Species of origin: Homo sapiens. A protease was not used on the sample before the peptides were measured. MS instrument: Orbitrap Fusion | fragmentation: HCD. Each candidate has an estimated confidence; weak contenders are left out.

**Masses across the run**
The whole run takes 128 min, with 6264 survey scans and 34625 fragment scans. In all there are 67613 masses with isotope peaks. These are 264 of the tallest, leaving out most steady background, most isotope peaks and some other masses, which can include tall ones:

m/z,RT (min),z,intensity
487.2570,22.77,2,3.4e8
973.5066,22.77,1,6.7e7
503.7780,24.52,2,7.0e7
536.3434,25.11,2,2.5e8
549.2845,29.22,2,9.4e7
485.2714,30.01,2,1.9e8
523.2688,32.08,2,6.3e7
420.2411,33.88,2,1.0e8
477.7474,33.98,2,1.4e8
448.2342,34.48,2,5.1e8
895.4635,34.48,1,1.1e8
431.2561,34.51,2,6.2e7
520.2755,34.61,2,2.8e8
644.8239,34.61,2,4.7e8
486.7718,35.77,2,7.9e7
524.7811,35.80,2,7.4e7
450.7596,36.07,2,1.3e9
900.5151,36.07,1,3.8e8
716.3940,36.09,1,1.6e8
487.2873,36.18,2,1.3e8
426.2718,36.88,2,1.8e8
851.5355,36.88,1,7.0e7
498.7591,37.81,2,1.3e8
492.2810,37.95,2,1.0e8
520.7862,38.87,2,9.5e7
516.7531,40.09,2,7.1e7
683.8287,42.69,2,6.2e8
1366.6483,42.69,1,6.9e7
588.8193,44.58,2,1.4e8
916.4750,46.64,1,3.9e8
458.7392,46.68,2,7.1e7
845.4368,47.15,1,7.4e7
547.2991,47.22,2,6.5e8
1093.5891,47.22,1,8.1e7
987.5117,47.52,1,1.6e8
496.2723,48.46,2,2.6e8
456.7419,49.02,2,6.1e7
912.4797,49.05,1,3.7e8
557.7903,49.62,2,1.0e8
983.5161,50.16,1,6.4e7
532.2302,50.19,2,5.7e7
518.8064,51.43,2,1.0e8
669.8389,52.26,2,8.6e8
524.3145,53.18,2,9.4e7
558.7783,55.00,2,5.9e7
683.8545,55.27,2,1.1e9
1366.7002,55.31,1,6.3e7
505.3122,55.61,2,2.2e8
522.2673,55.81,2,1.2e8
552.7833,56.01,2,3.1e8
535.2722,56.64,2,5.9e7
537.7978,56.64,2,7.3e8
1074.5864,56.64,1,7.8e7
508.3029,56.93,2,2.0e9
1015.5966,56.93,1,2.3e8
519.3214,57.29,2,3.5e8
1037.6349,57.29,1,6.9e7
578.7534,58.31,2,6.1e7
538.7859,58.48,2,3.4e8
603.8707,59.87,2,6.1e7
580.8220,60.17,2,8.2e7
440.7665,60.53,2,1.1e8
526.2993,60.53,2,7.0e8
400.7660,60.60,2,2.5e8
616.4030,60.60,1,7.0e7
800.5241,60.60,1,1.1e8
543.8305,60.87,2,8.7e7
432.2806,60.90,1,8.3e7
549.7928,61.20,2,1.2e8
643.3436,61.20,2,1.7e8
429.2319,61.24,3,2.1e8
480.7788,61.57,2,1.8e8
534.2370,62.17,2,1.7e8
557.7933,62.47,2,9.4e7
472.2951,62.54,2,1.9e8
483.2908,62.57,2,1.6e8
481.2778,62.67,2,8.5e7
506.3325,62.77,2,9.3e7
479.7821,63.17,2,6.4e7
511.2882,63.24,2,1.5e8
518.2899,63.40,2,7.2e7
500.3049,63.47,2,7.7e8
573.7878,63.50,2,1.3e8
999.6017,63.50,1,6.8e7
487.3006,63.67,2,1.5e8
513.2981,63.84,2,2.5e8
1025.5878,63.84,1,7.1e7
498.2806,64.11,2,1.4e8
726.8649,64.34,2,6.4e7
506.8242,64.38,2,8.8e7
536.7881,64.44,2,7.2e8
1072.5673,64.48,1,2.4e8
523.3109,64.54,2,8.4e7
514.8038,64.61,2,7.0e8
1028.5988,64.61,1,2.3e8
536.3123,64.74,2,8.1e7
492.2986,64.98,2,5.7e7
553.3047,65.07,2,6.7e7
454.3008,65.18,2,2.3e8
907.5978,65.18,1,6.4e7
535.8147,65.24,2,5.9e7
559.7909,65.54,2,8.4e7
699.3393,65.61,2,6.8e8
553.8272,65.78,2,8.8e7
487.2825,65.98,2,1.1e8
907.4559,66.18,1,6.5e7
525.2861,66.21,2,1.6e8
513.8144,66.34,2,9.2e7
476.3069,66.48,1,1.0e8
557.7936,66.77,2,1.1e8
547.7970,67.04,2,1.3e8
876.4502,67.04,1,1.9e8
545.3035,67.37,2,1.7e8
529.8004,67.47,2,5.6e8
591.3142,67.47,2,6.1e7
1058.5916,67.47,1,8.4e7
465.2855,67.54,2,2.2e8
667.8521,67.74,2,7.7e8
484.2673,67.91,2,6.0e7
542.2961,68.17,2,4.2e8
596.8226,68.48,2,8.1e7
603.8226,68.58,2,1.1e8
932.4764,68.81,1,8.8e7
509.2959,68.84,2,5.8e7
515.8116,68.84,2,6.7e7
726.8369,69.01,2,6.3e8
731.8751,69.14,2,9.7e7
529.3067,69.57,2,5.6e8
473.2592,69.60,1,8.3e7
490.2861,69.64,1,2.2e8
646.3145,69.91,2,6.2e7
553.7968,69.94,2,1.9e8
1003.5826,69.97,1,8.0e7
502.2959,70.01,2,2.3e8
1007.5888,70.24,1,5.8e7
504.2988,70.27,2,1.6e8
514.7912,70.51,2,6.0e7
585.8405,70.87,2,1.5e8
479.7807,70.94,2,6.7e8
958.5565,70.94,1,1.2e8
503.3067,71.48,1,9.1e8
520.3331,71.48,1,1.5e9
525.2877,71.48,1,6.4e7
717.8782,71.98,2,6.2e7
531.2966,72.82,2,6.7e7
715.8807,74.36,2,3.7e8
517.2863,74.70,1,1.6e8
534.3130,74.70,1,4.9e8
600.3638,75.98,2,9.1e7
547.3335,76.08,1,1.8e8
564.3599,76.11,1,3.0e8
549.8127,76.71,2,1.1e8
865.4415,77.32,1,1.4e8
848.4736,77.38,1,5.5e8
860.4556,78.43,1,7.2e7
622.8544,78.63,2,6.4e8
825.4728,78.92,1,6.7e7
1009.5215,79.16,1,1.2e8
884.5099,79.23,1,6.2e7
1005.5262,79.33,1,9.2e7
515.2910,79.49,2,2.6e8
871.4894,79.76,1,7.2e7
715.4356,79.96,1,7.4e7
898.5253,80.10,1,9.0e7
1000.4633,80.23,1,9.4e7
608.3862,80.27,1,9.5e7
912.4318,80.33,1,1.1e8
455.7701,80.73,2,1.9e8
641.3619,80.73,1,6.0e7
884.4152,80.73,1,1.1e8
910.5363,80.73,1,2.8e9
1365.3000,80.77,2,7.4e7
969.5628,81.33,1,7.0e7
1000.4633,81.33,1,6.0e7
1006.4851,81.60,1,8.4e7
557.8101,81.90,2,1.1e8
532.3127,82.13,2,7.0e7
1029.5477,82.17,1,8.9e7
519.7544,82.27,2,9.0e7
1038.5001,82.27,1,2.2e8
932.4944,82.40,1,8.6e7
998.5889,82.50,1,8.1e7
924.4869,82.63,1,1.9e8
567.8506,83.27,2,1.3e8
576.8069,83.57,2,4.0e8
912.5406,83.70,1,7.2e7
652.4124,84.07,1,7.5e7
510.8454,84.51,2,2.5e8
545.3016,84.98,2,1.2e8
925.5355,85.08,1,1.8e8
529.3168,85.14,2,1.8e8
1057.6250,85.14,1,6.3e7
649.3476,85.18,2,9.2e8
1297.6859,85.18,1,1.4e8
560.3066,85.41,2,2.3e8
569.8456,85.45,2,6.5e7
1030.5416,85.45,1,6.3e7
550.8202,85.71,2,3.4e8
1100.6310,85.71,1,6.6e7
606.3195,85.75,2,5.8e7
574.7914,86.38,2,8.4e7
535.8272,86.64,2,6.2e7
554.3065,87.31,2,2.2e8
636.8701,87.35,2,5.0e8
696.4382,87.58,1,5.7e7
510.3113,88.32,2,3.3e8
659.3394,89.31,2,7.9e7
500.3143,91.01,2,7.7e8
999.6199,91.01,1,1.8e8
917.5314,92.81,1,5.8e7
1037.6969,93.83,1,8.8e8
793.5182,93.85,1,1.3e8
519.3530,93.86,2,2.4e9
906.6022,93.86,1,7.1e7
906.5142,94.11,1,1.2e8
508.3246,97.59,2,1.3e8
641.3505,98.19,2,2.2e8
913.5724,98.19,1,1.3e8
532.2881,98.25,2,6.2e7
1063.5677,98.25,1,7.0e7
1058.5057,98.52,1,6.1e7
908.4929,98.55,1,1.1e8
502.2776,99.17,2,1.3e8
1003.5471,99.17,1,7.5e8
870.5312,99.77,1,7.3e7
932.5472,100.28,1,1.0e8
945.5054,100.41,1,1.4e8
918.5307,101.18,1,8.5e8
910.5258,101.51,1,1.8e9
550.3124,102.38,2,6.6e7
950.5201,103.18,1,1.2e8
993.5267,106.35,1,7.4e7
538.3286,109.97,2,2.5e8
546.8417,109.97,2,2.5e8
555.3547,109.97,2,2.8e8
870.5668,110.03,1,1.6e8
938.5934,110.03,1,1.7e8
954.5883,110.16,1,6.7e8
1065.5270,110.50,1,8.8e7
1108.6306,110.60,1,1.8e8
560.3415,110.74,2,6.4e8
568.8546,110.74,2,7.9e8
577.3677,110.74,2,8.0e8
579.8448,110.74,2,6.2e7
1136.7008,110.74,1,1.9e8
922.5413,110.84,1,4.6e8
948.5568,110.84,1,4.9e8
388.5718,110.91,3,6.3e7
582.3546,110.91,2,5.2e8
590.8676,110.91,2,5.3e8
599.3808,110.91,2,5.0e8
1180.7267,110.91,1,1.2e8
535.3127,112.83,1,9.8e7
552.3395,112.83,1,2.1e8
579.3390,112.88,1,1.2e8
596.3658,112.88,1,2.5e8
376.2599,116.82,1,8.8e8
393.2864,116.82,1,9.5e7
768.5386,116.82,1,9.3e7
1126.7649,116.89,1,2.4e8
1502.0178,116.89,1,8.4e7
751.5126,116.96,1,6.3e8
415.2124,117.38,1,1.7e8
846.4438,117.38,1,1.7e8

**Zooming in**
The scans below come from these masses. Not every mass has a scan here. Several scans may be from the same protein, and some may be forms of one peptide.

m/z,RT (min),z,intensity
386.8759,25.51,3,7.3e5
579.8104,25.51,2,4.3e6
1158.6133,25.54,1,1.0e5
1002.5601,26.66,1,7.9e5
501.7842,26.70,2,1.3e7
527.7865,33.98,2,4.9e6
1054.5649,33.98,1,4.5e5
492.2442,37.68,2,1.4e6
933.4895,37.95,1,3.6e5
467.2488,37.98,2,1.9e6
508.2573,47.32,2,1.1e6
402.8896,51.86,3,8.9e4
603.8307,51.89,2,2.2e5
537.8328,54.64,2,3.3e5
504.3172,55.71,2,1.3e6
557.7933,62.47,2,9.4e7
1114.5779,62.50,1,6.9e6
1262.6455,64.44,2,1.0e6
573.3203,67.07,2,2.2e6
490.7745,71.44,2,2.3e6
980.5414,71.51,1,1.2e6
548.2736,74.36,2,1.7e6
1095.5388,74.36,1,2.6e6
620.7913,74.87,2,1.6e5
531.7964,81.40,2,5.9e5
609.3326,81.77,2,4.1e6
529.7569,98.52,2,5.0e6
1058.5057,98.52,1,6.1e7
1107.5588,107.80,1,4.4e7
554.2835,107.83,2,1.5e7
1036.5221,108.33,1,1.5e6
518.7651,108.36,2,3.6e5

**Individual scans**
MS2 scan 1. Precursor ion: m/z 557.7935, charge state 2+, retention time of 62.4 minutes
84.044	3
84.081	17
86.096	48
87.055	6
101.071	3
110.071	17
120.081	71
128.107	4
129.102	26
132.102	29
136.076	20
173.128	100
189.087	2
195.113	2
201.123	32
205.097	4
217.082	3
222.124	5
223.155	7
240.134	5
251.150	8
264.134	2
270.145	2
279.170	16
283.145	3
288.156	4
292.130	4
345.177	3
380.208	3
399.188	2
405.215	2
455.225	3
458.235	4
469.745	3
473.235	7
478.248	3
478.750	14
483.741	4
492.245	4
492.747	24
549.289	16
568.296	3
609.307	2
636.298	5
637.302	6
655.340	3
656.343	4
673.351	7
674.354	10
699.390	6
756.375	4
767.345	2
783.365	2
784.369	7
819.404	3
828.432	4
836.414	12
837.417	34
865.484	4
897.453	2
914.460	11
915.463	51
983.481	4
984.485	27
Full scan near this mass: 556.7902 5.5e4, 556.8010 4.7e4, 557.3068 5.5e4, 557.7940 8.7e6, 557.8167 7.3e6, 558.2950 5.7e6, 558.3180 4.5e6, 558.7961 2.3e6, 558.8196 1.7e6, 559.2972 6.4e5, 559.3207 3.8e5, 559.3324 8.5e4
Interpreted peaks: y1 at 132.102; y2 at 279.170; y7 at 914.460; b2 at 201.123; b3 at 288.156; b6 at 673.351; b7 at 836.414; b8 at 983.481; b8^2+ at 492.245; y6-H2O^2+ at 405.215; b3-H2O at 270.145; b4-H2O at 399.188; b6-H2O at 655.340; a2 at 173.128; internal SE-CO at 189.087; internal SE at 217.082; internal QY-CO at 264.134; internal QY at 292.130; internal SEK at 345.177; internal SEKQ at 473.235; imm(E-H2O) at 84.044; imm(K-NH3) at 84.081; imm(L/I) at 86.096; imm(Q) at 101.071; imm(F) at 120.081; imm(Y) at 136.076
Call: SLSEKQYFL (99%)

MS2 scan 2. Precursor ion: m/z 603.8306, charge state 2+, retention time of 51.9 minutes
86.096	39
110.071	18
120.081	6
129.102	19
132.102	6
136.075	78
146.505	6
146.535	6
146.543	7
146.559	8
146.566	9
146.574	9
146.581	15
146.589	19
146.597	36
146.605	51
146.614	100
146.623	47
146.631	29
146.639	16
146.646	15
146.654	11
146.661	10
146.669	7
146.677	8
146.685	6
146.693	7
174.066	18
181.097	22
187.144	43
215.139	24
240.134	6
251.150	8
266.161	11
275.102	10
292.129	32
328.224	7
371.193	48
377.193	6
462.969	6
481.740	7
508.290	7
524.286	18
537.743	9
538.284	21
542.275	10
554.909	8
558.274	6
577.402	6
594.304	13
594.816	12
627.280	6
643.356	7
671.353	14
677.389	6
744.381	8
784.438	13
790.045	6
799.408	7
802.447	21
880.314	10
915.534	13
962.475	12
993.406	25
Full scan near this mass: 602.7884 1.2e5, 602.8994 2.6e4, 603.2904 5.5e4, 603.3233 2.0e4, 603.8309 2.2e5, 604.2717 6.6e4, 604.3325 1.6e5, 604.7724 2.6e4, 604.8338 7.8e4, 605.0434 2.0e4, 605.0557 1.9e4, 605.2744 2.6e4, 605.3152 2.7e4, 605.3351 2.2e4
Interpreted peaks: y1 at 132.102; y6 at 802.447; y7 at 915.534; b2 at 292.129; b4 at 542.275; b6 at 799.408; b7 at 962.475; b7^2+ at 481.740; b8^2+ at 538.284; y6-H2O at 784.438; b2-NH3 at 275.102; internal IHKE at 508.290; imm(L/I) at 86.096; imm(H) at 110.071; imm(Y) at 136.075
Call: YQIHKEYLL (99%)

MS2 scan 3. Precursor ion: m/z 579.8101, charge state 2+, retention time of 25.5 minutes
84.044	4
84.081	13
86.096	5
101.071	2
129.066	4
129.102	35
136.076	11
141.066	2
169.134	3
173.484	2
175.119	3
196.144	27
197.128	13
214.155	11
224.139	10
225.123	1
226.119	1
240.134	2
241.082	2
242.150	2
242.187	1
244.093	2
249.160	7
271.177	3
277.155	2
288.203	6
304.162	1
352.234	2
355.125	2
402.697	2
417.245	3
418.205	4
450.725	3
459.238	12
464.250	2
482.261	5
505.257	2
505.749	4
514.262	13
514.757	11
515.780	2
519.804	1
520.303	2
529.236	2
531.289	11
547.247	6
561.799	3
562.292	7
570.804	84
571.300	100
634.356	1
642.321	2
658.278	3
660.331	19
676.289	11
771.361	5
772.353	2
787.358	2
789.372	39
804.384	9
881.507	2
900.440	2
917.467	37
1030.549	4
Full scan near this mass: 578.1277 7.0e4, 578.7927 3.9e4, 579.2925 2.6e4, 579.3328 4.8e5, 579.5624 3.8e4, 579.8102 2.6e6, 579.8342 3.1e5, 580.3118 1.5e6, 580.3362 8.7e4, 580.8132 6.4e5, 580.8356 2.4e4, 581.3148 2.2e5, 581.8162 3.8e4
Interpreted peaks: y2 at 288.203; y3 at 417.245; y4 at 531.289; y5 at 660.331; y6 at 789.372; y7 at 917.467; y7^2+ at 459.238; y8 at 1030.549; y8^2+ at 515.780; b2 at 242.150; b8^2+ at 514.262; y2-NH3 at 271.177; y5-H2O at 642.321; y6-H2O at 771.361; y6-NH3 at 772.353; y7-NH3 at 900.440; y7-NH3^2+ at 450.725; b2-H2O at 224.139; b2-NH3 at 225.123; b3-H2O at 352.234; b4-NH3 at 482.261; b8-H2O^2+ at 505.257; b8-NH3^2+ at 505.749; a1 at 101.071; a2 at 214.155; prec-H2O^2+ at 570.804; prec-NH3^2+ at 571.300; internal LK at 242.187; internal EN at 244.093; internal ENER at 529.236; imm(E-H2O) at 84.044; imm(K-NH3) at 84.081; imm(L/I) at 86.096
Call: QLKEENERL (99%)

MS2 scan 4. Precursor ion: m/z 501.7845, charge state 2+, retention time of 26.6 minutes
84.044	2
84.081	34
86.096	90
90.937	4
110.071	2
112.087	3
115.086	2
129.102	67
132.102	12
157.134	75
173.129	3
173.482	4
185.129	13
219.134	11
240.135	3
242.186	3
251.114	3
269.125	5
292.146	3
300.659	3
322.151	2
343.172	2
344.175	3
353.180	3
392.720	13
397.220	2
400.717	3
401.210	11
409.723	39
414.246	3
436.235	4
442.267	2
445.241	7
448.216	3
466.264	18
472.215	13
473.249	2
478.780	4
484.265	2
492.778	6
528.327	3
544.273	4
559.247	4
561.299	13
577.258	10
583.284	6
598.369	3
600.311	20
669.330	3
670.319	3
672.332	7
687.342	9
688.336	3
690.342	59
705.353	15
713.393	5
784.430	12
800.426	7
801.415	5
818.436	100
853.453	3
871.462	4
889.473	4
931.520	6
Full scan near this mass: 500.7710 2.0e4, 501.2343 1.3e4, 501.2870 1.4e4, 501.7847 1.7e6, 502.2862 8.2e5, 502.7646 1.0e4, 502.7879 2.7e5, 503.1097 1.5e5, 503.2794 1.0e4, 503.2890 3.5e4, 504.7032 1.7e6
Interpreted peaks: y1 at 132.102; y2 at 219.134; y5 at 561.299; y6 at 690.342; y7 at 818.436; y7^2+ at 409.723; y8 at 931.520; y8^2+ at 466.264; b2 at 185.129; b4 at 442.267; b5 at 598.369; b7 at 784.430; b7^2+ at 392.720; b8 at 871.462; b8^2+ at 436.235; y5-NH3 at 544.273; y6-H2O at 672.332; y7-H2O at 800.426; y7-NH3 at 801.415; y7-H2O^2+ at 400.717; y7-NH3^2+ at 401.210; b8-H2O at 853.453; a2 at 157.134; prec-H2O^2+ at 492.778; internal LK at 242.186; internal RAD at 343.172; internal KER at 414.246; internal ERAD at 472.215; imm(E-H2O) at 84.044; imm(K-NH3) at 84.081; imm(L/I) at 86.096; imm(R-NH3) at 112.087
Call: ALKERADSL (99%)

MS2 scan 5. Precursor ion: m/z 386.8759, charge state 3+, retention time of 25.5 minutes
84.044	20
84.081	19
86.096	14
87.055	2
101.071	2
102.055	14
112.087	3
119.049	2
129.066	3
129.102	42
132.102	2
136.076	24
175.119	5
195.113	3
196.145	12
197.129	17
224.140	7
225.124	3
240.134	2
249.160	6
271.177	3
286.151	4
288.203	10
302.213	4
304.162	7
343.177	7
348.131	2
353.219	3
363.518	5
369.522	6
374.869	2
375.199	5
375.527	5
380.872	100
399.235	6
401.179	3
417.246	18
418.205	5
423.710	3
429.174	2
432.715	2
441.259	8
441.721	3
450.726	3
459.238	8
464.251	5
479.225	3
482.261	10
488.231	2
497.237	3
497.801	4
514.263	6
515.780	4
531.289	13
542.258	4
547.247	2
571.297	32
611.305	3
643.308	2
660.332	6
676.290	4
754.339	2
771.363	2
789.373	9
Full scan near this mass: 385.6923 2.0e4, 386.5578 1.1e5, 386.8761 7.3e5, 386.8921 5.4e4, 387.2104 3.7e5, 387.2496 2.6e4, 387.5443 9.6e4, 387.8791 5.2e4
The same neutral mass as scan 3, in a different charge state and at about the same time. The peaks in common include that scan's b8^2+, y2, y3, y4, y5, y6, y7^2+ and y8^2+.
Interpreted peaks: y1 at 132.102; y2 at 288.203; y3 at 417.246; y4 at 531.289; y5 at 660.332; y6 at 789.373; y7^2+ at 459.238; y8^2+ at 515.780; b8^2+ at 514.263; y2-NH3 at 271.177; y3-H2O at 399.235; y5-NH3 at 643.308; y6-H2O at 771.363; y7-NH3^2+ at 450.726; b2-H2O at 224.140; b2-NH3 at 225.124; b3-NH3 at 353.219; b4-NH3 at 482.261; b5-NH3 at 611.305; a1 at 101.071; prec-H2O^3+ at 380.872; internal ER at 286.151; imm(E-H2O) at 84.044; imm(K-NH3) at 84.081; imm(L/I) at 86.096; imm(N) at 87.055; imm(E) at 102.055; imm(R-NH3) at 112.087
Call: QLKEENERL (99%)

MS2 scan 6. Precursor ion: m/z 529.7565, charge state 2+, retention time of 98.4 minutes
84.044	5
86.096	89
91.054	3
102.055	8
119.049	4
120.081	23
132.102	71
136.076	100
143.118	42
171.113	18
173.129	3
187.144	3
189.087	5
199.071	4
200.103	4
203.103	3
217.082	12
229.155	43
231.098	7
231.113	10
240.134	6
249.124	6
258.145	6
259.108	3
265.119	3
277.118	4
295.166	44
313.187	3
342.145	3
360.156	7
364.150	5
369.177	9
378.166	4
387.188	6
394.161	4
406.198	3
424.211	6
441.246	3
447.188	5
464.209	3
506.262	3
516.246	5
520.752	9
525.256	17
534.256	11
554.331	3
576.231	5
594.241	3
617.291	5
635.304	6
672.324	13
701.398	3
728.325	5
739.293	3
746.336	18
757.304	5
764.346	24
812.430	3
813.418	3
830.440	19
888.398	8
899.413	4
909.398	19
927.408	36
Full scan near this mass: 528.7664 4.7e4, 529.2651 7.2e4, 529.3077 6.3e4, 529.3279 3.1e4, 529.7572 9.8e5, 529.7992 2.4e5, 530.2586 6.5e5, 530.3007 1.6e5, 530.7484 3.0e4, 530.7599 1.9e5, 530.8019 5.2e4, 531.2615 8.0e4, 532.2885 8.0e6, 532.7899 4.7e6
Interpreted peaks: y1 at 132.102; y2 at 295.166; y3 at 424.211; y4 at 525.256; y5 at 672.324; y7 at 888.398; b2 at 171.113; b3 at 258.145; b4 at 387.188; b5 at 534.256; b6 at 635.304; b7 at 764.346; b8 at 927.408; y3-H2O at 406.198; b3-H2O at 240.134; b4-H2O at 369.177; b5-H2O at 516.246; b6-H2O at 617.291; b7-H2O at 746.336; b8-H2O at 909.398; a2 at 143.118; a5 at 506.262; a8 at 899.413; prec-H2O^2+ at 520.752; internal SE-CO at 189.087; internal SE-H2O at 199.071; internal TE-CO at 203.103; internal SE at 217.082; internal TE at 231.098; internal FT-H2O at 231.113; internal FT at 249.124; internal EF-H2O at 259.108; internal EF at 277.118; internal EFT-H2O at 360.156; internal SEF at 364.150; internal EFT at 378.166; internal TEY at 394.161; imm(E-H2O) at 84.044; imm(L/I) at 86.096; imm(E) at 102.055; imm(F) at 120.081; imm(Y) at 136.076
Call: GLSEFTEYL (99%)
Probable co-eluting peptide: QLAQIFEPL, charge 2, m/z 529.80; its peaks: y2 at 229.155; b3 at 313.187; b4 at 441.246; b5 at 554.331; b6 at 701.398; b7 at 830.440

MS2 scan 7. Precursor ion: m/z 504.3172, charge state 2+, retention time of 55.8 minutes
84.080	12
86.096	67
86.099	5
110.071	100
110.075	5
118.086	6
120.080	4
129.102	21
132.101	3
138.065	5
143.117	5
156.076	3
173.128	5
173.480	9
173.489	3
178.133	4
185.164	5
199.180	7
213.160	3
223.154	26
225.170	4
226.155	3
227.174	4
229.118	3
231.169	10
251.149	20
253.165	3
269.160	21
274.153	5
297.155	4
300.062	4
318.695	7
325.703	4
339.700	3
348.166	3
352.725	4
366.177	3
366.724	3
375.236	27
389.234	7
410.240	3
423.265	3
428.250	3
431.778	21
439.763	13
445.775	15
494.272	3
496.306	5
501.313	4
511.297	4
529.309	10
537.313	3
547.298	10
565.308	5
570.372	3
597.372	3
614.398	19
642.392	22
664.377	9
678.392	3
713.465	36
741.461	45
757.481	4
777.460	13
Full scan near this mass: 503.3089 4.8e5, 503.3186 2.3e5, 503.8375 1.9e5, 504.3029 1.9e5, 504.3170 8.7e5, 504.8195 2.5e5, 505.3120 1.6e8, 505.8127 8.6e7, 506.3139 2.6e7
Interpreted peaks: y1 at 118.086; y2 at 231.169; y7 at 757.481; b2 at 251.149; b3 at 366.177; b4 at 494.272; b5 at 565.308; b6 at 664.377; b7 at 777.460; b7^2+ at 389.234; b8^2+ at 445.775; y2-H2O at 213.160; b3-H2O at 348.166; b5-H2O at 547.298; b5-H2O^2+ at 274.153; a2 at 223.154; a5 at 537.313; internal LL-CO at 199.180; internal LL at 227.174; internal ID at 229.118; internal IDKA at 428.250; imm(K-NH3) at 84.080; imm(L/I) at 86.096; imm(H) at 110.071
Call: HIDKAVLLV (99%)

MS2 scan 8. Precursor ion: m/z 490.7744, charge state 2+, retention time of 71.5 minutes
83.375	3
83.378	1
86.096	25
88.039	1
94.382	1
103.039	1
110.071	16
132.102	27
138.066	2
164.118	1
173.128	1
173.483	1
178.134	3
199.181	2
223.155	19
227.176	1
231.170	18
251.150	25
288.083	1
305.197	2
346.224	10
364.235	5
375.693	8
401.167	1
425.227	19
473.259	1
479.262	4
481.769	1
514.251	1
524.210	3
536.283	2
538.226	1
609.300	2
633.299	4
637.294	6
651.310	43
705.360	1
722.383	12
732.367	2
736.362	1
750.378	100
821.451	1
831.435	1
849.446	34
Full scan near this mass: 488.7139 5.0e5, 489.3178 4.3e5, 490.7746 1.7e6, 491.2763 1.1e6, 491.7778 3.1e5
Interpreted peaks: y1 at 132.102; y2 at 231.170; b2 at 251.150; b3 at 364.235; b4 at 479.262; b5 at 536.283; b6 at 651.310; b7 at 750.378; b7^2+ at 375.693; b8 at 849.446; b8^2+ at 425.227; b3-H2O at 346.224; b6-H2O at 633.299; b7-H2O at 732.367; b8-H2O at 831.435; a2 at 223.155; a7 at 722.383; a8 at 821.451; prec-H2O^2+ at 481.769; internal LI-CO at 199.181; internal LI at 227.176; internal DGD at 288.083; internal IDGD at 401.167; imm(L/I) at 86.096; imm(D) at 88.039; imm(H) at 110.071
Call: HLIDGDVVL (99%)

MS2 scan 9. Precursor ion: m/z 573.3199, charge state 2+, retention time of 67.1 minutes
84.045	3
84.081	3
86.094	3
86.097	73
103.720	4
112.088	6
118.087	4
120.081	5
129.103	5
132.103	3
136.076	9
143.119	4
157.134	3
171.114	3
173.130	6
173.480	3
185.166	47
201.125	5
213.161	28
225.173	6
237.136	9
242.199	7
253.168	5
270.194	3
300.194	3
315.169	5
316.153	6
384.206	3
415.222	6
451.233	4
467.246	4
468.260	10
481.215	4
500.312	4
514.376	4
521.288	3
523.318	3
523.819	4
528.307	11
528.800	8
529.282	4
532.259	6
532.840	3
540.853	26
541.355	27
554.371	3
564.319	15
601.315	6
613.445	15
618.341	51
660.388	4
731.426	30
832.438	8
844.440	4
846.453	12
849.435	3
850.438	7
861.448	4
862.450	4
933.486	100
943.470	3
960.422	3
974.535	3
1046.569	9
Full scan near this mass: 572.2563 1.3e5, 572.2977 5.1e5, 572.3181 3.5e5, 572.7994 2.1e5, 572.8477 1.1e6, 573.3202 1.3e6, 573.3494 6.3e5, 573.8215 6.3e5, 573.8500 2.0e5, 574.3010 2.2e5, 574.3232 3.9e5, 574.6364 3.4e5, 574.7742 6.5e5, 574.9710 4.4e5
Interpreted peaks: y4 at 521.288; y5 at 618.341; y6 at 731.426; y7 at 846.453; y8 at 933.486; y8^2+ at 467.246; y9 at 1046.569; b2 at 213.161; b3 at 300.194; b4 at 415.222; b5 at 528.307; b9^2+ at 528.800; y5-NH3 at 601.315; a2 at 185.166; a5 at 500.312; prec-H2O^2+ at 564.319; internal LS-CO at 173.130; internal LS at 201.125; internal LSD at 316.153; imm(Q-NH3) at 84.045; imm(L/I) at 86.097; imm(R-NH3) at 112.088; imm(F) at 120.081
Call: VLSDLPRFQA (99%)

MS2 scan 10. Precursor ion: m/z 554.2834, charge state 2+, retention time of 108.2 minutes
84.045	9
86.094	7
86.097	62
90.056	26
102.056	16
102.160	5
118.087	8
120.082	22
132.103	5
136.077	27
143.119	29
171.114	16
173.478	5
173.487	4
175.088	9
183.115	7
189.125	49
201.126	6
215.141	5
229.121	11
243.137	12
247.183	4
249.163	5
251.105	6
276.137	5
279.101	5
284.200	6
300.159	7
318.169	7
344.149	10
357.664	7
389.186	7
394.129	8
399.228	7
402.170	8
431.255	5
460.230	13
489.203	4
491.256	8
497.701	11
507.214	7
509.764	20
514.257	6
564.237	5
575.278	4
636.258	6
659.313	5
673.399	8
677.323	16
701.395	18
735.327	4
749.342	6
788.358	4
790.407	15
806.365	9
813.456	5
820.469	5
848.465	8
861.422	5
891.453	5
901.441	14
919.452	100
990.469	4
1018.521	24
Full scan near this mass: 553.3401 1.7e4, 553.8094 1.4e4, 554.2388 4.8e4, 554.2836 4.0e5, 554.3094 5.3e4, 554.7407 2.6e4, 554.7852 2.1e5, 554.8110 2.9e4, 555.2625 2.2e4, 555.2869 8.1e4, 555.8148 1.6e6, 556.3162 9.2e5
Interpreted peaks: y1 at 90.056; y2 at 189.125; y3 at 318.169; y4 at 431.255; b2 at 171.114; b3 at 284.200; b4 at 399.228; b5 at 514.257; b6 at 677.323; b7 at 790.407; b8 at 919.452; b9 at 1018.521; y3-H2O at 300.159; y7-H2O at 806.365; b6-H2O at 659.313; b8-H2O at 901.441; a2 at 143.119; a8 at 891.453; internal LD-CO at 201.126; internal LE-CO at 215.141; internal LD at 229.121; internal LE at 243.137; internal DY-CO at 251.105; internal DY at 279.101; internal LDD at 344.149; internal DDY at 394.129; internal LDDY at 507.214; imm(E-H2O) at 84.045; imm(L/I) at 86.097; imm(E) at 102.056; imm(Y) at 136.077
Call: GLLDDYLEVA (99%)

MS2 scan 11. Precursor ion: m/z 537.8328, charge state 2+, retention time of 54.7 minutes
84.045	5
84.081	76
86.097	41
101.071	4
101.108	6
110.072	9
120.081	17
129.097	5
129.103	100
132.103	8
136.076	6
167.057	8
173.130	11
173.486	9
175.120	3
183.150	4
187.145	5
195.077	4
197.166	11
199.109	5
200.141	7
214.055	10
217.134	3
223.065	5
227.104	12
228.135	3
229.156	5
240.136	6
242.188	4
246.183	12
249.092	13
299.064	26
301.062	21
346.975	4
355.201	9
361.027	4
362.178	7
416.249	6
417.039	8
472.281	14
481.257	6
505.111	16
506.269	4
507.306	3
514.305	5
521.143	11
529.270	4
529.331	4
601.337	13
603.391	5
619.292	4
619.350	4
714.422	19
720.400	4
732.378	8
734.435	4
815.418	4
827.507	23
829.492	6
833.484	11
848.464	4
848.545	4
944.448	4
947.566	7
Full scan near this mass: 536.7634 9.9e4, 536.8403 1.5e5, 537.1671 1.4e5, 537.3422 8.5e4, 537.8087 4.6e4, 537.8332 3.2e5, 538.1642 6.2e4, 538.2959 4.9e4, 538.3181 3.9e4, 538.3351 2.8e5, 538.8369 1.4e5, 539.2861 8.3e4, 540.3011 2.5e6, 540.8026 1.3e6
Interpreted peaks: y2 at 246.183; y4 at 472.281; y5 at 619.350; y6 at 720.400; y7 at 833.484; b2 at 242.188; b5 at 603.391; b7 at 829.492; y2-NH3 at 229.156; y5-H2O at 601.337; a1 at 101.108; internal PEK at 355.201; imm(E-H2O) at 84.045; imm(K-NH3) at 84.081; imm(L/I) at 86.097; imm(F) at 120.081
Call: KILTFPEKV (99%)

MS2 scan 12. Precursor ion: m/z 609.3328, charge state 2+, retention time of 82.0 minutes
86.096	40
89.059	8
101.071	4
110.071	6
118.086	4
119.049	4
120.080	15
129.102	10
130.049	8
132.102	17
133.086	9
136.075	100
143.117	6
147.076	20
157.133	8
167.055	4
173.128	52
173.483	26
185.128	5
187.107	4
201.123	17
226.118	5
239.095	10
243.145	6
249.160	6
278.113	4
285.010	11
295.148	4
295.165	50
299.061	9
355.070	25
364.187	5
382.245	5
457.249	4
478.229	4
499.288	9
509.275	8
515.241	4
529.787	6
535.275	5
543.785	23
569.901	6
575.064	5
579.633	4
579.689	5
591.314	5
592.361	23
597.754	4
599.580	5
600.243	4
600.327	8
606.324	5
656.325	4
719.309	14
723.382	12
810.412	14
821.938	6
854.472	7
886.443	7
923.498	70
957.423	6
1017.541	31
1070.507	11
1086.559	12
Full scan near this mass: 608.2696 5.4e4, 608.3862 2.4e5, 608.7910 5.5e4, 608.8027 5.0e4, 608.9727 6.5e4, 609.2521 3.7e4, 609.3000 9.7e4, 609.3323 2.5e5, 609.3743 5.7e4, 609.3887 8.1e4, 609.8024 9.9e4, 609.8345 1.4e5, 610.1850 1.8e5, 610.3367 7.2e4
Interpreted peaks: y1 at 132.102; y2 at 295.165; y7 at 854.472; y8 at 1017.541; y8^2+ at 509.275; b2 at 201.123; b3 at 364.187; b4 at 478.229; b5 at 606.324; b7 at 810.412; b8 at 923.498; b9 at 1086.559; b9^2+ at 543.785; b9-NH3^2+ at 535.275; a2 at 173.128; prec-H2O^2+ at 600.327; internal NK at 243.145; internal YN at 278.113; imm(L/I) at 86.096; imm(F) at 120.080; imm(Y) at 136.075
Call: SLYNKGFIYL (99%)

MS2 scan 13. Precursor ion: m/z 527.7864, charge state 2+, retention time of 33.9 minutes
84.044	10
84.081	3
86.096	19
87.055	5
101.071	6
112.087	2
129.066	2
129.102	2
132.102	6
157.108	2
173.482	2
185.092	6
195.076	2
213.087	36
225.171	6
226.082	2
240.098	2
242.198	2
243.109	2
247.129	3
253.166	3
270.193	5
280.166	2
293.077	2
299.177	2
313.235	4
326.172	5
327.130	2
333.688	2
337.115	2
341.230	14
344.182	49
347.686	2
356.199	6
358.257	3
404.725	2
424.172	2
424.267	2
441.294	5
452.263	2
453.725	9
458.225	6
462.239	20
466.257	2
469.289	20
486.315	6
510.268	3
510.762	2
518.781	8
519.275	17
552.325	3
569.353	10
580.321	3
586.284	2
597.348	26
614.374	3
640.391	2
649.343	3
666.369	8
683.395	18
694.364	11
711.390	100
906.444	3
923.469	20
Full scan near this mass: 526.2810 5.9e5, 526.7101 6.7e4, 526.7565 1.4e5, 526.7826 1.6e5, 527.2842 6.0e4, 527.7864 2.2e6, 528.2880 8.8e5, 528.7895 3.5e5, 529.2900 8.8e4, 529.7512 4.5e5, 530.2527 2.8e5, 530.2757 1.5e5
Interpreted peaks: y1 at 132.102; y2 at 247.129; y3 at 344.182; y4 at 458.225; y5 at 586.284; b2 at 270.193; b3 at 341.230; b4 at 469.289; b5 at 597.348; b5^2+ at 299.177; b6 at 711.390; b6^2+ at 356.199; b7^2+ at 404.725; b8 at 923.469; b8^2+ at 462.239; y3-H2O at 326.172; b2-NH3 at 253.166; b4-NH3 at 452.263; b5-NH3 at 580.321; b6-NH3 at 694.364; b6-NH3^2+ at 347.686; b8-NH3 at 906.444; b8-NH3^2+ at 453.725; a2 at 242.198; a3 at 313.235; a4 at 441.294; a5 at 569.353; a6 at 683.395; prec-H2O^2+ at 518.781; prec-NH3^2+ at 519.275; internal PD-CO at 185.092; internal PD at 213.087; internal QN at 243.109; internal NPD at 327.130; imm(Q-NH3) at 84.044; imm(L/I) at 86.096; imm(N) at 87.055; imm(Q) at 101.071; imm(R-NH3) at 112.087
Call: RLAQQNPDL (99%)

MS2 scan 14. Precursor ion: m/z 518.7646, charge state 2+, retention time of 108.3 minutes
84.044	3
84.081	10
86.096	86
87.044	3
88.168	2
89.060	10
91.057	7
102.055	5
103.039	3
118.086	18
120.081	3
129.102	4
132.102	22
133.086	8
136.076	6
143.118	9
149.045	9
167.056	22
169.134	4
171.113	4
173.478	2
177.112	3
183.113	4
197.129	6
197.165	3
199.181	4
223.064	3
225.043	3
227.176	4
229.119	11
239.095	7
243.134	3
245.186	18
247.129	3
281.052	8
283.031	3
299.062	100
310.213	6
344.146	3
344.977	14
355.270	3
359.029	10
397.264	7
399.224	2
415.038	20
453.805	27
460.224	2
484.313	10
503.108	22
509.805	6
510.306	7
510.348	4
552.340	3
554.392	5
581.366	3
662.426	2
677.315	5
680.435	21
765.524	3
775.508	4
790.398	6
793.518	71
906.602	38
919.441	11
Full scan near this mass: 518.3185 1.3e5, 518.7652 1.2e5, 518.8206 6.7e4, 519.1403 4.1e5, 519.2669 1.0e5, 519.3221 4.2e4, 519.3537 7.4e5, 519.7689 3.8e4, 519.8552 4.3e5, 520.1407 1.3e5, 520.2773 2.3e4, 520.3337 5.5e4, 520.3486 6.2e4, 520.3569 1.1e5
Against scan 10, the neutral mass is about 71.04 Da lighter. The peaks in common include scan 10's b2, b4, b6, b7 and b8. Shifted by that mass: that scan's y2 to 118.086 (y1 here), y3 to 247.129 (y2 here).
Interpreted peaks: y1 at 118.086; y2 at 247.129; b2 at 171.113; b4 at 399.224; b6 at 677.315; b7 at 790.398; b8 at 919.441; y2-H2O at 229.119; a2 at 143.118; internal LDD at 344.146; imm(E-H2O) at 84.044; imm(L/I) at 86.096; imm(E) at 102.055; imm(Y) at 136.076
Call: GLLDDYLEV (99%)
Probable co-eluting peptide: KLLEPVLLL, charge 2, m/z 519.35; its peaks: y1 at 132.102; y2 at 245.186; b3 at 355.270; b4 at 484.313; y5 at 554.392; b5 at 581.366; b6 at 680.435; b7 at 793.518; b8 at 906.602

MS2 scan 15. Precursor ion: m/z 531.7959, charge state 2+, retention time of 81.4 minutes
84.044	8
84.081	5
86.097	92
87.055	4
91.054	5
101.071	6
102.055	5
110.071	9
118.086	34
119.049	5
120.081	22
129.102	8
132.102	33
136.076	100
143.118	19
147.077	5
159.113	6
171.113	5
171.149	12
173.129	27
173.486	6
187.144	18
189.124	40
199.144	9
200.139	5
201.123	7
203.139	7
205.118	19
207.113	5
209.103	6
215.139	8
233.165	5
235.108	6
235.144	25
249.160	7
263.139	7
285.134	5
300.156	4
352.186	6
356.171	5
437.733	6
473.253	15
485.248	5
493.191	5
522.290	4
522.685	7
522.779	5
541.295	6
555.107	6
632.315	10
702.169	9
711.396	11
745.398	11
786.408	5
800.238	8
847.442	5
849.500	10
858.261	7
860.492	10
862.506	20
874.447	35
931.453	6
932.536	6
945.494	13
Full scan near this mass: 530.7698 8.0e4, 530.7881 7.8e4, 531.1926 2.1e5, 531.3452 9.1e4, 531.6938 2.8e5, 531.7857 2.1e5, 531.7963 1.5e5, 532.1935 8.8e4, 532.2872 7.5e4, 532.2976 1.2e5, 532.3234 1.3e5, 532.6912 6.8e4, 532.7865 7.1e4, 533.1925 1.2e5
Interpreted peaks: y1 at 118.086; y2 at 189.124; y3 at 352.186; y5 at 522.290; b2 at 199.144; b6 at 541.295; b8 at 711.396; b10 at 945.494; y2-H2O at 171.113; a2 at 171.149; imm(L/I) at 86.097; imm(Y) at 136.076
Call: VVADGVGLYAV (99%)

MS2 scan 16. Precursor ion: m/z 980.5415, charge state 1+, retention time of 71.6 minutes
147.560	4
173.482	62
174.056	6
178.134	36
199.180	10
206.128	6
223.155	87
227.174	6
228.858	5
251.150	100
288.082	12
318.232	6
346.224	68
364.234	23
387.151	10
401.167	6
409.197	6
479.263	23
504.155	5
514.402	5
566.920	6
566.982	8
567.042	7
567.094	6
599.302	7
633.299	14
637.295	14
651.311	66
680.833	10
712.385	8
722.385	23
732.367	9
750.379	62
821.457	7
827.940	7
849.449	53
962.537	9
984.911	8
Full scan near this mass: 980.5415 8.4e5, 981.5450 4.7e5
The same neutral mass as scan 8, in a different charge state and at about the same time. The peaks in common include scan 8's b2, b3, b4, b6, b7 and b8.
Interpreted peaks: b2 at 251.150; b3 at 364.234; b4 at 479.263; b6 at 651.311; b7 at 750.379; b8 at 849.449; y6-H2O at 599.302; y7-H2O at 712.385; b6-H2O at 633.299; b7-H2O at 732.367; a2 at 223.155; a7 at 722.385; a8 at 821.457; prec-H2O at 962.537; internal LI-CO at 199.180; internal LI at 227.174; internal DGD at 288.082; internal DGDV at 387.151; internal IDGD at 401.167
Call: HLIDGDVVL (99%)

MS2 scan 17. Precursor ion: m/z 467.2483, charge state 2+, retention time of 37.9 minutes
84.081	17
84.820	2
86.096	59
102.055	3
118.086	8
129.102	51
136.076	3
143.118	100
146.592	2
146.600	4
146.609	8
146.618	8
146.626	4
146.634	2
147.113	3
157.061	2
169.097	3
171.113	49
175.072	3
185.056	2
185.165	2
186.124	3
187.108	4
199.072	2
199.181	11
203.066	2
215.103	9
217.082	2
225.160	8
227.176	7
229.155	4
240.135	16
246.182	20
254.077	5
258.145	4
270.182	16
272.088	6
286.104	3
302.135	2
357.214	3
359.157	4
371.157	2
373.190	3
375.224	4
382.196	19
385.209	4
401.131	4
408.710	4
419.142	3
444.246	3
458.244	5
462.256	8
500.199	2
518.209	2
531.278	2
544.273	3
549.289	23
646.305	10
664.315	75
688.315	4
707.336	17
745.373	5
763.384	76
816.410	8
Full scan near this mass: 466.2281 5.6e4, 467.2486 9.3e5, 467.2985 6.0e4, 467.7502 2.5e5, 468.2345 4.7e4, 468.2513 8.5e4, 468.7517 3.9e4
Interpreted peaks: y1 at 118.086; y2 at 246.182; y3 at 375.224; y4 at 462.256; y5 at 549.289; y6 at 664.315; y7 at 763.384; y7^2+ at 382.196; b2 at 171.113; b3 at 270.182; b4 at 385.209; b7 at 688.315; b8 at 816.410; b8^2+ at 408.710; y2-NH3 at 229.155; y3-H2O at 357.214; y4-H2O at 444.246; y5-H2O at 531.278; y6-H2O at 646.305; y7-H2O at 745.373; y7-H2O^2+ at 373.190; a2 at 143.118; prec-H2O^2+ at 458.244; internal SS-H2O at 157.061; internal SS at 175.072; internal DS-H2O at 185.056; internal VD-CO at 187.108; internal SE-H2O at 199.072; internal DS at 203.066; internal VD at 215.103; internal SE at 217.082; internal EK-H2O at 240.135; internal EK at 258.145; internal VDS at 302.135; internal DSSE at 419.142; imm(K-NH3) at 84.081; imm(L/I) at 86.096; imm(E) at 102.055
Call: GLVDSSEKV (99%)

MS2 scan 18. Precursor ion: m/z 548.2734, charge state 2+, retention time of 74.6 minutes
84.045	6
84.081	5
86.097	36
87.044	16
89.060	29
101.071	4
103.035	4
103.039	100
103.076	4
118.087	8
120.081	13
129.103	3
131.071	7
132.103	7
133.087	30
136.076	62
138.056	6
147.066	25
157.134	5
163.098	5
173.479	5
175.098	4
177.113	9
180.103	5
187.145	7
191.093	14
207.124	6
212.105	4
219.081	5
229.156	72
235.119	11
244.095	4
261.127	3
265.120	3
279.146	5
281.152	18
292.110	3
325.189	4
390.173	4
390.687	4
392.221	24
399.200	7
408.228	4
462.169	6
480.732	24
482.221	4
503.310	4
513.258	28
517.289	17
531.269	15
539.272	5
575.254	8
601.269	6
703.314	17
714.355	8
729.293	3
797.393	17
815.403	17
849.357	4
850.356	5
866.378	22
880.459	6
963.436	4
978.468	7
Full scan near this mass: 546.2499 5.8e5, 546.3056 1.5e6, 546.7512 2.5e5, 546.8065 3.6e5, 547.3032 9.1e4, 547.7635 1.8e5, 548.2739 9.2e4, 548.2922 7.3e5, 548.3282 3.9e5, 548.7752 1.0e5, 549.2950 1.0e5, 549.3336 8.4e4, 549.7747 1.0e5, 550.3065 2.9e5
Interpreted peaks: y1 at 118.087; y2 at 281.152; b2 at 261.127; b3 at 390.173; b5 at 601.269; b6 at 714.355; b7 at 815.403; b8 at 978.468; b7-H2O at 797.393; prec-H2O^2+ at 539.272; internal PNL at 325.189; imm(E-H2O) at 84.045; imm(L/I) at 86.097; imm(Y) at 136.076
Call: IM[+15.9949]EPNLTYV (99%)

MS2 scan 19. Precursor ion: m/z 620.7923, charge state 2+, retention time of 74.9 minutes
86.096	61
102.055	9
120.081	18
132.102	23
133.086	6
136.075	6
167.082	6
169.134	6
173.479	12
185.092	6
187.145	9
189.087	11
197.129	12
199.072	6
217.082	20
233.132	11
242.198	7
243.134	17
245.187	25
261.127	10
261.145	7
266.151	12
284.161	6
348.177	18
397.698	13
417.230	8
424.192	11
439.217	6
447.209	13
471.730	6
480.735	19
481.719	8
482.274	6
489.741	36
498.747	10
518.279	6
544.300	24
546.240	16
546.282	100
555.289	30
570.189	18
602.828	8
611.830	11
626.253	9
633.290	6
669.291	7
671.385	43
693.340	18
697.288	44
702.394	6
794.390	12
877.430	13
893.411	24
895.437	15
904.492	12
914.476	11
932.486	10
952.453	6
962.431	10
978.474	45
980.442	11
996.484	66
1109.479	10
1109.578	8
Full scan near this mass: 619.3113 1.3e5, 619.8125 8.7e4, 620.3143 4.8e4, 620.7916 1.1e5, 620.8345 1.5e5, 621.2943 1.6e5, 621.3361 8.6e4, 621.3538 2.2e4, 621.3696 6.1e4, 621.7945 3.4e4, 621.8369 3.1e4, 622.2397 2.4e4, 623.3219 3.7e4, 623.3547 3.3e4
Interpreted peaks: y1 at 132.102; y2 at 261.145; y3 at 348.177; y5 at 544.300; b2 at 261.127; b3 at 424.192; b5 at 626.253; b6 at 697.288; b8 at 893.411; b9 at 980.442; b10 at 1109.479; y2-H2O at 243.134; b2-CH4SO at 197.129; b6-CH4SO at 633.290; b9-H2O at 962.431; a2 at 233.132; a6 at 669.291; a9 at 952.453; internal PVS-H2O at 266.151; internal PVS at 284.161; imm(L/I) at 86.096; imm(E) at 102.055; imm(Y) at 136.075
Call: M[+15.9949]LYSDAPVSEL (99%)
Probable co-eluting peptide: RIM[+15.9949]EFTTTLL, charge 2, m/z 620.83; its peaks: y2 at 245.187; b3 at 417.230; b5 at 693.340; b6 at 794.390; b7 at 895.437; b8 at 996.484

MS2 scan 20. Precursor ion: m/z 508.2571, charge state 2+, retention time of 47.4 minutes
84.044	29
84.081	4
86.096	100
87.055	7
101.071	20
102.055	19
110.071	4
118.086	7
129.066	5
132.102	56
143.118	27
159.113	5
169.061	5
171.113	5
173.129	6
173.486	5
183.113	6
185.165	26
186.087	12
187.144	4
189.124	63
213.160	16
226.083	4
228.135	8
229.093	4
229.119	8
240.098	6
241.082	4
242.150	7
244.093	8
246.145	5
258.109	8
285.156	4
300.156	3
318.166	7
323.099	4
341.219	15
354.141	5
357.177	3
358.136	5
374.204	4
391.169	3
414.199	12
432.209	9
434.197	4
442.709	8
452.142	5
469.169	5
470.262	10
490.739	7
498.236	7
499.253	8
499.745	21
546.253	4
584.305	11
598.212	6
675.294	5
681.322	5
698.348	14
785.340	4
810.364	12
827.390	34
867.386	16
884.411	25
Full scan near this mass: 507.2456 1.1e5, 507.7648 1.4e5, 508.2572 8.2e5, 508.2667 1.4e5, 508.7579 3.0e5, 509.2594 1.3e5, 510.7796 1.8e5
Interpreted peaks: y1 at 132.102; y2 at 189.124; y3 at 318.166; y4 at 432.209; y5 at 546.253; y6 at 675.294; b2 at 213.160; b3 at 341.219; b4 at 470.262; b5 at 584.305; b6 at 698.348; b7 at 827.390; b8 at 884.411; y2-H2O at 171.113; y3-H2O at 300.156; y4-H2O at 414.199; y7-H2O at 785.340; b6-NH3 at 681.322; b7-NH3 at 810.364; b8-NH3 at 867.386; a2 at 185.165; prec-H2O^2+ at 499.253; prec-NH3^2+ at 499.745; internal EN-H2O at 226.083; internal NN at 229.093; internal QE-H2O at 240.098; internal LQ at 242.150; internal EN at 244.093; internal QE at 258.109; internal ENN at 358.136; imm(E-H2O) at 84.044; imm(L/I) at 86.096; imm(N) at 87.055; imm(Q) at 101.071; imm(E) at 102.055
Call: VLQENNEGL (99%)

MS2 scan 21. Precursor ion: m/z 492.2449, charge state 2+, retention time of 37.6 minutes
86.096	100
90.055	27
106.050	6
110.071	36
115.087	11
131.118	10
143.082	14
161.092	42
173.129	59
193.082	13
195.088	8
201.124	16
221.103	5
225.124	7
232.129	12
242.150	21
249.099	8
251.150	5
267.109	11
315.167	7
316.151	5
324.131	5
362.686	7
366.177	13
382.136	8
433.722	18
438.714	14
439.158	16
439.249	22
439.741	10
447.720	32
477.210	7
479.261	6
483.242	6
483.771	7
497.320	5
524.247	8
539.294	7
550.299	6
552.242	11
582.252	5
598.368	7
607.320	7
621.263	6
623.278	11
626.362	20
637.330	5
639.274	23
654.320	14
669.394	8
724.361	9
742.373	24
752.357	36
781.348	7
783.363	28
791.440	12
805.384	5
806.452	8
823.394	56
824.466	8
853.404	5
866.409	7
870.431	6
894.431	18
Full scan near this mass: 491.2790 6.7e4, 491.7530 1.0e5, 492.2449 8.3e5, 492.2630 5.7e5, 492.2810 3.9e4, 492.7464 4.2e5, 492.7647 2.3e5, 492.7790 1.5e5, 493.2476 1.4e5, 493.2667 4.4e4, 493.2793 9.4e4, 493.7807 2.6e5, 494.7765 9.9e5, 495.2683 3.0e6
Interpreted peaks: y1 at 90.055; y2 at 161.092; y3 at 232.129; y6 at 539.294; y8 at 783.363; b2 at 201.124; b3 at 316.151; b5 at 582.252; b6 at 639.274; b7 at 752.357; b8 at 823.394; b9 at 894.431; b9^2+ at 447.720; y2-H2O at 143.082; b6-H2O at 621.263; b8-H2O at 805.384; b9-H2O^2+ at 438.714; a2 at 173.129; a7 at 724.361; prec-H2O^2+ at 483.242; internal HG at 195.088; internal EH-H2O at 249.099; internal EH at 267.109; internal EHG at 324.131; internal DEH at 382.136; internal DEHG at 439.158; imm(L/I) at 86.096; imm(H) at 110.071
Call: SLDEHGIAAA (99%)
Probable co-eluting peptide: IQVEHLASS, charge 2, m/z 492.26; its peaks: y1 at 106.050; y2 at 193.082; b2 at 242.150; b5 at 607.320; y7 at 742.373; b7 at 791.440; y8 at 870.431

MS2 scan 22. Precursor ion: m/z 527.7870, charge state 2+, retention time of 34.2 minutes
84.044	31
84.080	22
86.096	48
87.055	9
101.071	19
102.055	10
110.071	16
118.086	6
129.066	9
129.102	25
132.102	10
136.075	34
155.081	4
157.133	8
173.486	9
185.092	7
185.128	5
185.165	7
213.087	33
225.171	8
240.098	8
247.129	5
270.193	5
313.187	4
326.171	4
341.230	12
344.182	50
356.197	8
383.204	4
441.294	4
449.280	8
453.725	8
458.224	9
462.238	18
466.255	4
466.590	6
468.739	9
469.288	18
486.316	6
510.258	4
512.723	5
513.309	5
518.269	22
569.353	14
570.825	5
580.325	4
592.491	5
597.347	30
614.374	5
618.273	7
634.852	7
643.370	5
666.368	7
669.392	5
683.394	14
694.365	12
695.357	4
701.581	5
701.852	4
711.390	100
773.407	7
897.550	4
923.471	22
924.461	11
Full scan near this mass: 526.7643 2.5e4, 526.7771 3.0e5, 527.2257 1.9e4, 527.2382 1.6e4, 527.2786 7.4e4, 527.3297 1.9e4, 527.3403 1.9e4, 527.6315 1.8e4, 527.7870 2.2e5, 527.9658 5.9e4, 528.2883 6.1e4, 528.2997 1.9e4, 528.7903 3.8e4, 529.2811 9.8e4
The same precursor as scan 13 and at about the same time. Shared peaks include that scan's b6, b6^2+, b8, b8^2+, y1, y2, y3 and y4.
Interpreted peaks: y1 at 132.102; y2 at 247.129; y3 at 344.182; y4 at 458.224; b2 at 270.193; b3 at 341.230; b4 at 469.288; b5 at 597.347; b6 at 711.390; b6^2+ at 356.197; b8 at 923.471; b8^2+ at 462.238; y3-H2O at 326.171; b5-NH3 at 580.325; b6-NH3 at 694.365; b8-NH3^2+ at 453.725; a4 at 441.294; a5 at 569.353; a6 at 683.394; internal LA-CO at 157.133; internal PD-CO at 185.092; internal LA at 185.128; internal PD at 213.087; internal LAQ at 313.187; imm(Q-NH3) at 84.044; imm(L/I) at 86.096; imm(N) at 87.055; imm(Q) at 101.071
Call: RLAQQNPDL (99%)

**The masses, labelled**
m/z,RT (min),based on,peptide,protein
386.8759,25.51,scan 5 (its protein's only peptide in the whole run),QLKEENERL,CEBPG (rests on one peptide)
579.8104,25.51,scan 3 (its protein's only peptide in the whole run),QLKEENERL,CEBPG (rests on one peptide)
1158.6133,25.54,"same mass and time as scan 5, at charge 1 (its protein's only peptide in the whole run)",QLKEENERL,CEBPG (rests on one peptide)
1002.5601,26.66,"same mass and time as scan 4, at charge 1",ALKERADSL,ATF4
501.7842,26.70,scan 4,ALKERADSL,ATF4
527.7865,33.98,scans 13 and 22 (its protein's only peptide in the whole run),RLAQQNPDL,SOX17 (or a close relative) (rests on one peptide)
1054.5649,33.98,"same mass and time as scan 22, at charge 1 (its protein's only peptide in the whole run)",RLAQQNPDL,SOX17 (or a close relative) (rests on one peptide)
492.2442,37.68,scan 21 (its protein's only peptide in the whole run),SLDEHGIAAA,SBF1 (rests on one peptide)
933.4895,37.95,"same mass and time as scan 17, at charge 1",GLVDSSEKV,UBR5
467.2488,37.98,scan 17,GLVDSSEKV,UBR5
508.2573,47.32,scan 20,VLQENNEGL,KIF20B
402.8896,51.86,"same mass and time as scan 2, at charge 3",YQIHKEYLL,MTR
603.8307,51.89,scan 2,YQIHKEYLL,MTR
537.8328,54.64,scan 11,KILTFPEKV,POLR3A
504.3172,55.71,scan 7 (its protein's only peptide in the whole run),HIDKAVLLV,PCNX1 (rests on one peptide)
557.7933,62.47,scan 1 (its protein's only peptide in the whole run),SLSEKQYFL,URGCP (rests on one peptide)
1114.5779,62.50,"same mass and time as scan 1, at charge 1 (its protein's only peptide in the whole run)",SLSEKQYFL,URGCP (rests on one peptide)
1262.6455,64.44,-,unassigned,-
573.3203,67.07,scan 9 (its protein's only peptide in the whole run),VLSDLPRFQA,PRR5L (rests on one peptide)
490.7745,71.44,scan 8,HLIDGDVVL,POLR3A
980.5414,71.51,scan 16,HLIDGDVVL,POLR3A
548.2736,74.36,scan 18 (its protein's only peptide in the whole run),IM[+15.9949]EPNLTYV,CLCN6 (rests on one peptide)
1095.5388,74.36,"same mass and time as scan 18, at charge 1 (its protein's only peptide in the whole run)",IM[+15.9949]EPNLTYV,CLCN6 (rests on one peptide)
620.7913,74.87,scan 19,M[+15.9949]LYSDAPVSEL,MARCHF6
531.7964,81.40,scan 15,VVADGVGLYAV,BTN3A3 (or a close relative)
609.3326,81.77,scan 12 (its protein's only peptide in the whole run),SLYNKGFIYL,FAM91A1 (rests on one peptide)
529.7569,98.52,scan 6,GLSEFTEYL,MAP1B
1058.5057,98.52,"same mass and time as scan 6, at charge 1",GLSEFTEYL,MAP1B
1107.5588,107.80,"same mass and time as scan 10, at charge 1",GLLDDYLEVA,ATF4
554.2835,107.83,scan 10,GLLDDYLEVA,ATF4
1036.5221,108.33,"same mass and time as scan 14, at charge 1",GLLDDYLEV,ATF4
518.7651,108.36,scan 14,GLLDDYLEV,ATF4

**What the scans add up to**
- Scans 4, 10 and 14: 3 peptides of Cyclic AMP-dependent transcription factor ATF-4 (ATF4, P18848). These scans cover residues 32-41 and 319-327 of its 351 residues.
- Scans 8, 11 and 16: 2 peptides of DNA-directed RNA polymerase III subunit RPC1 (POLR3A, O14802). These scans cover residues 388-396 and 453-461 of its 1390 residues.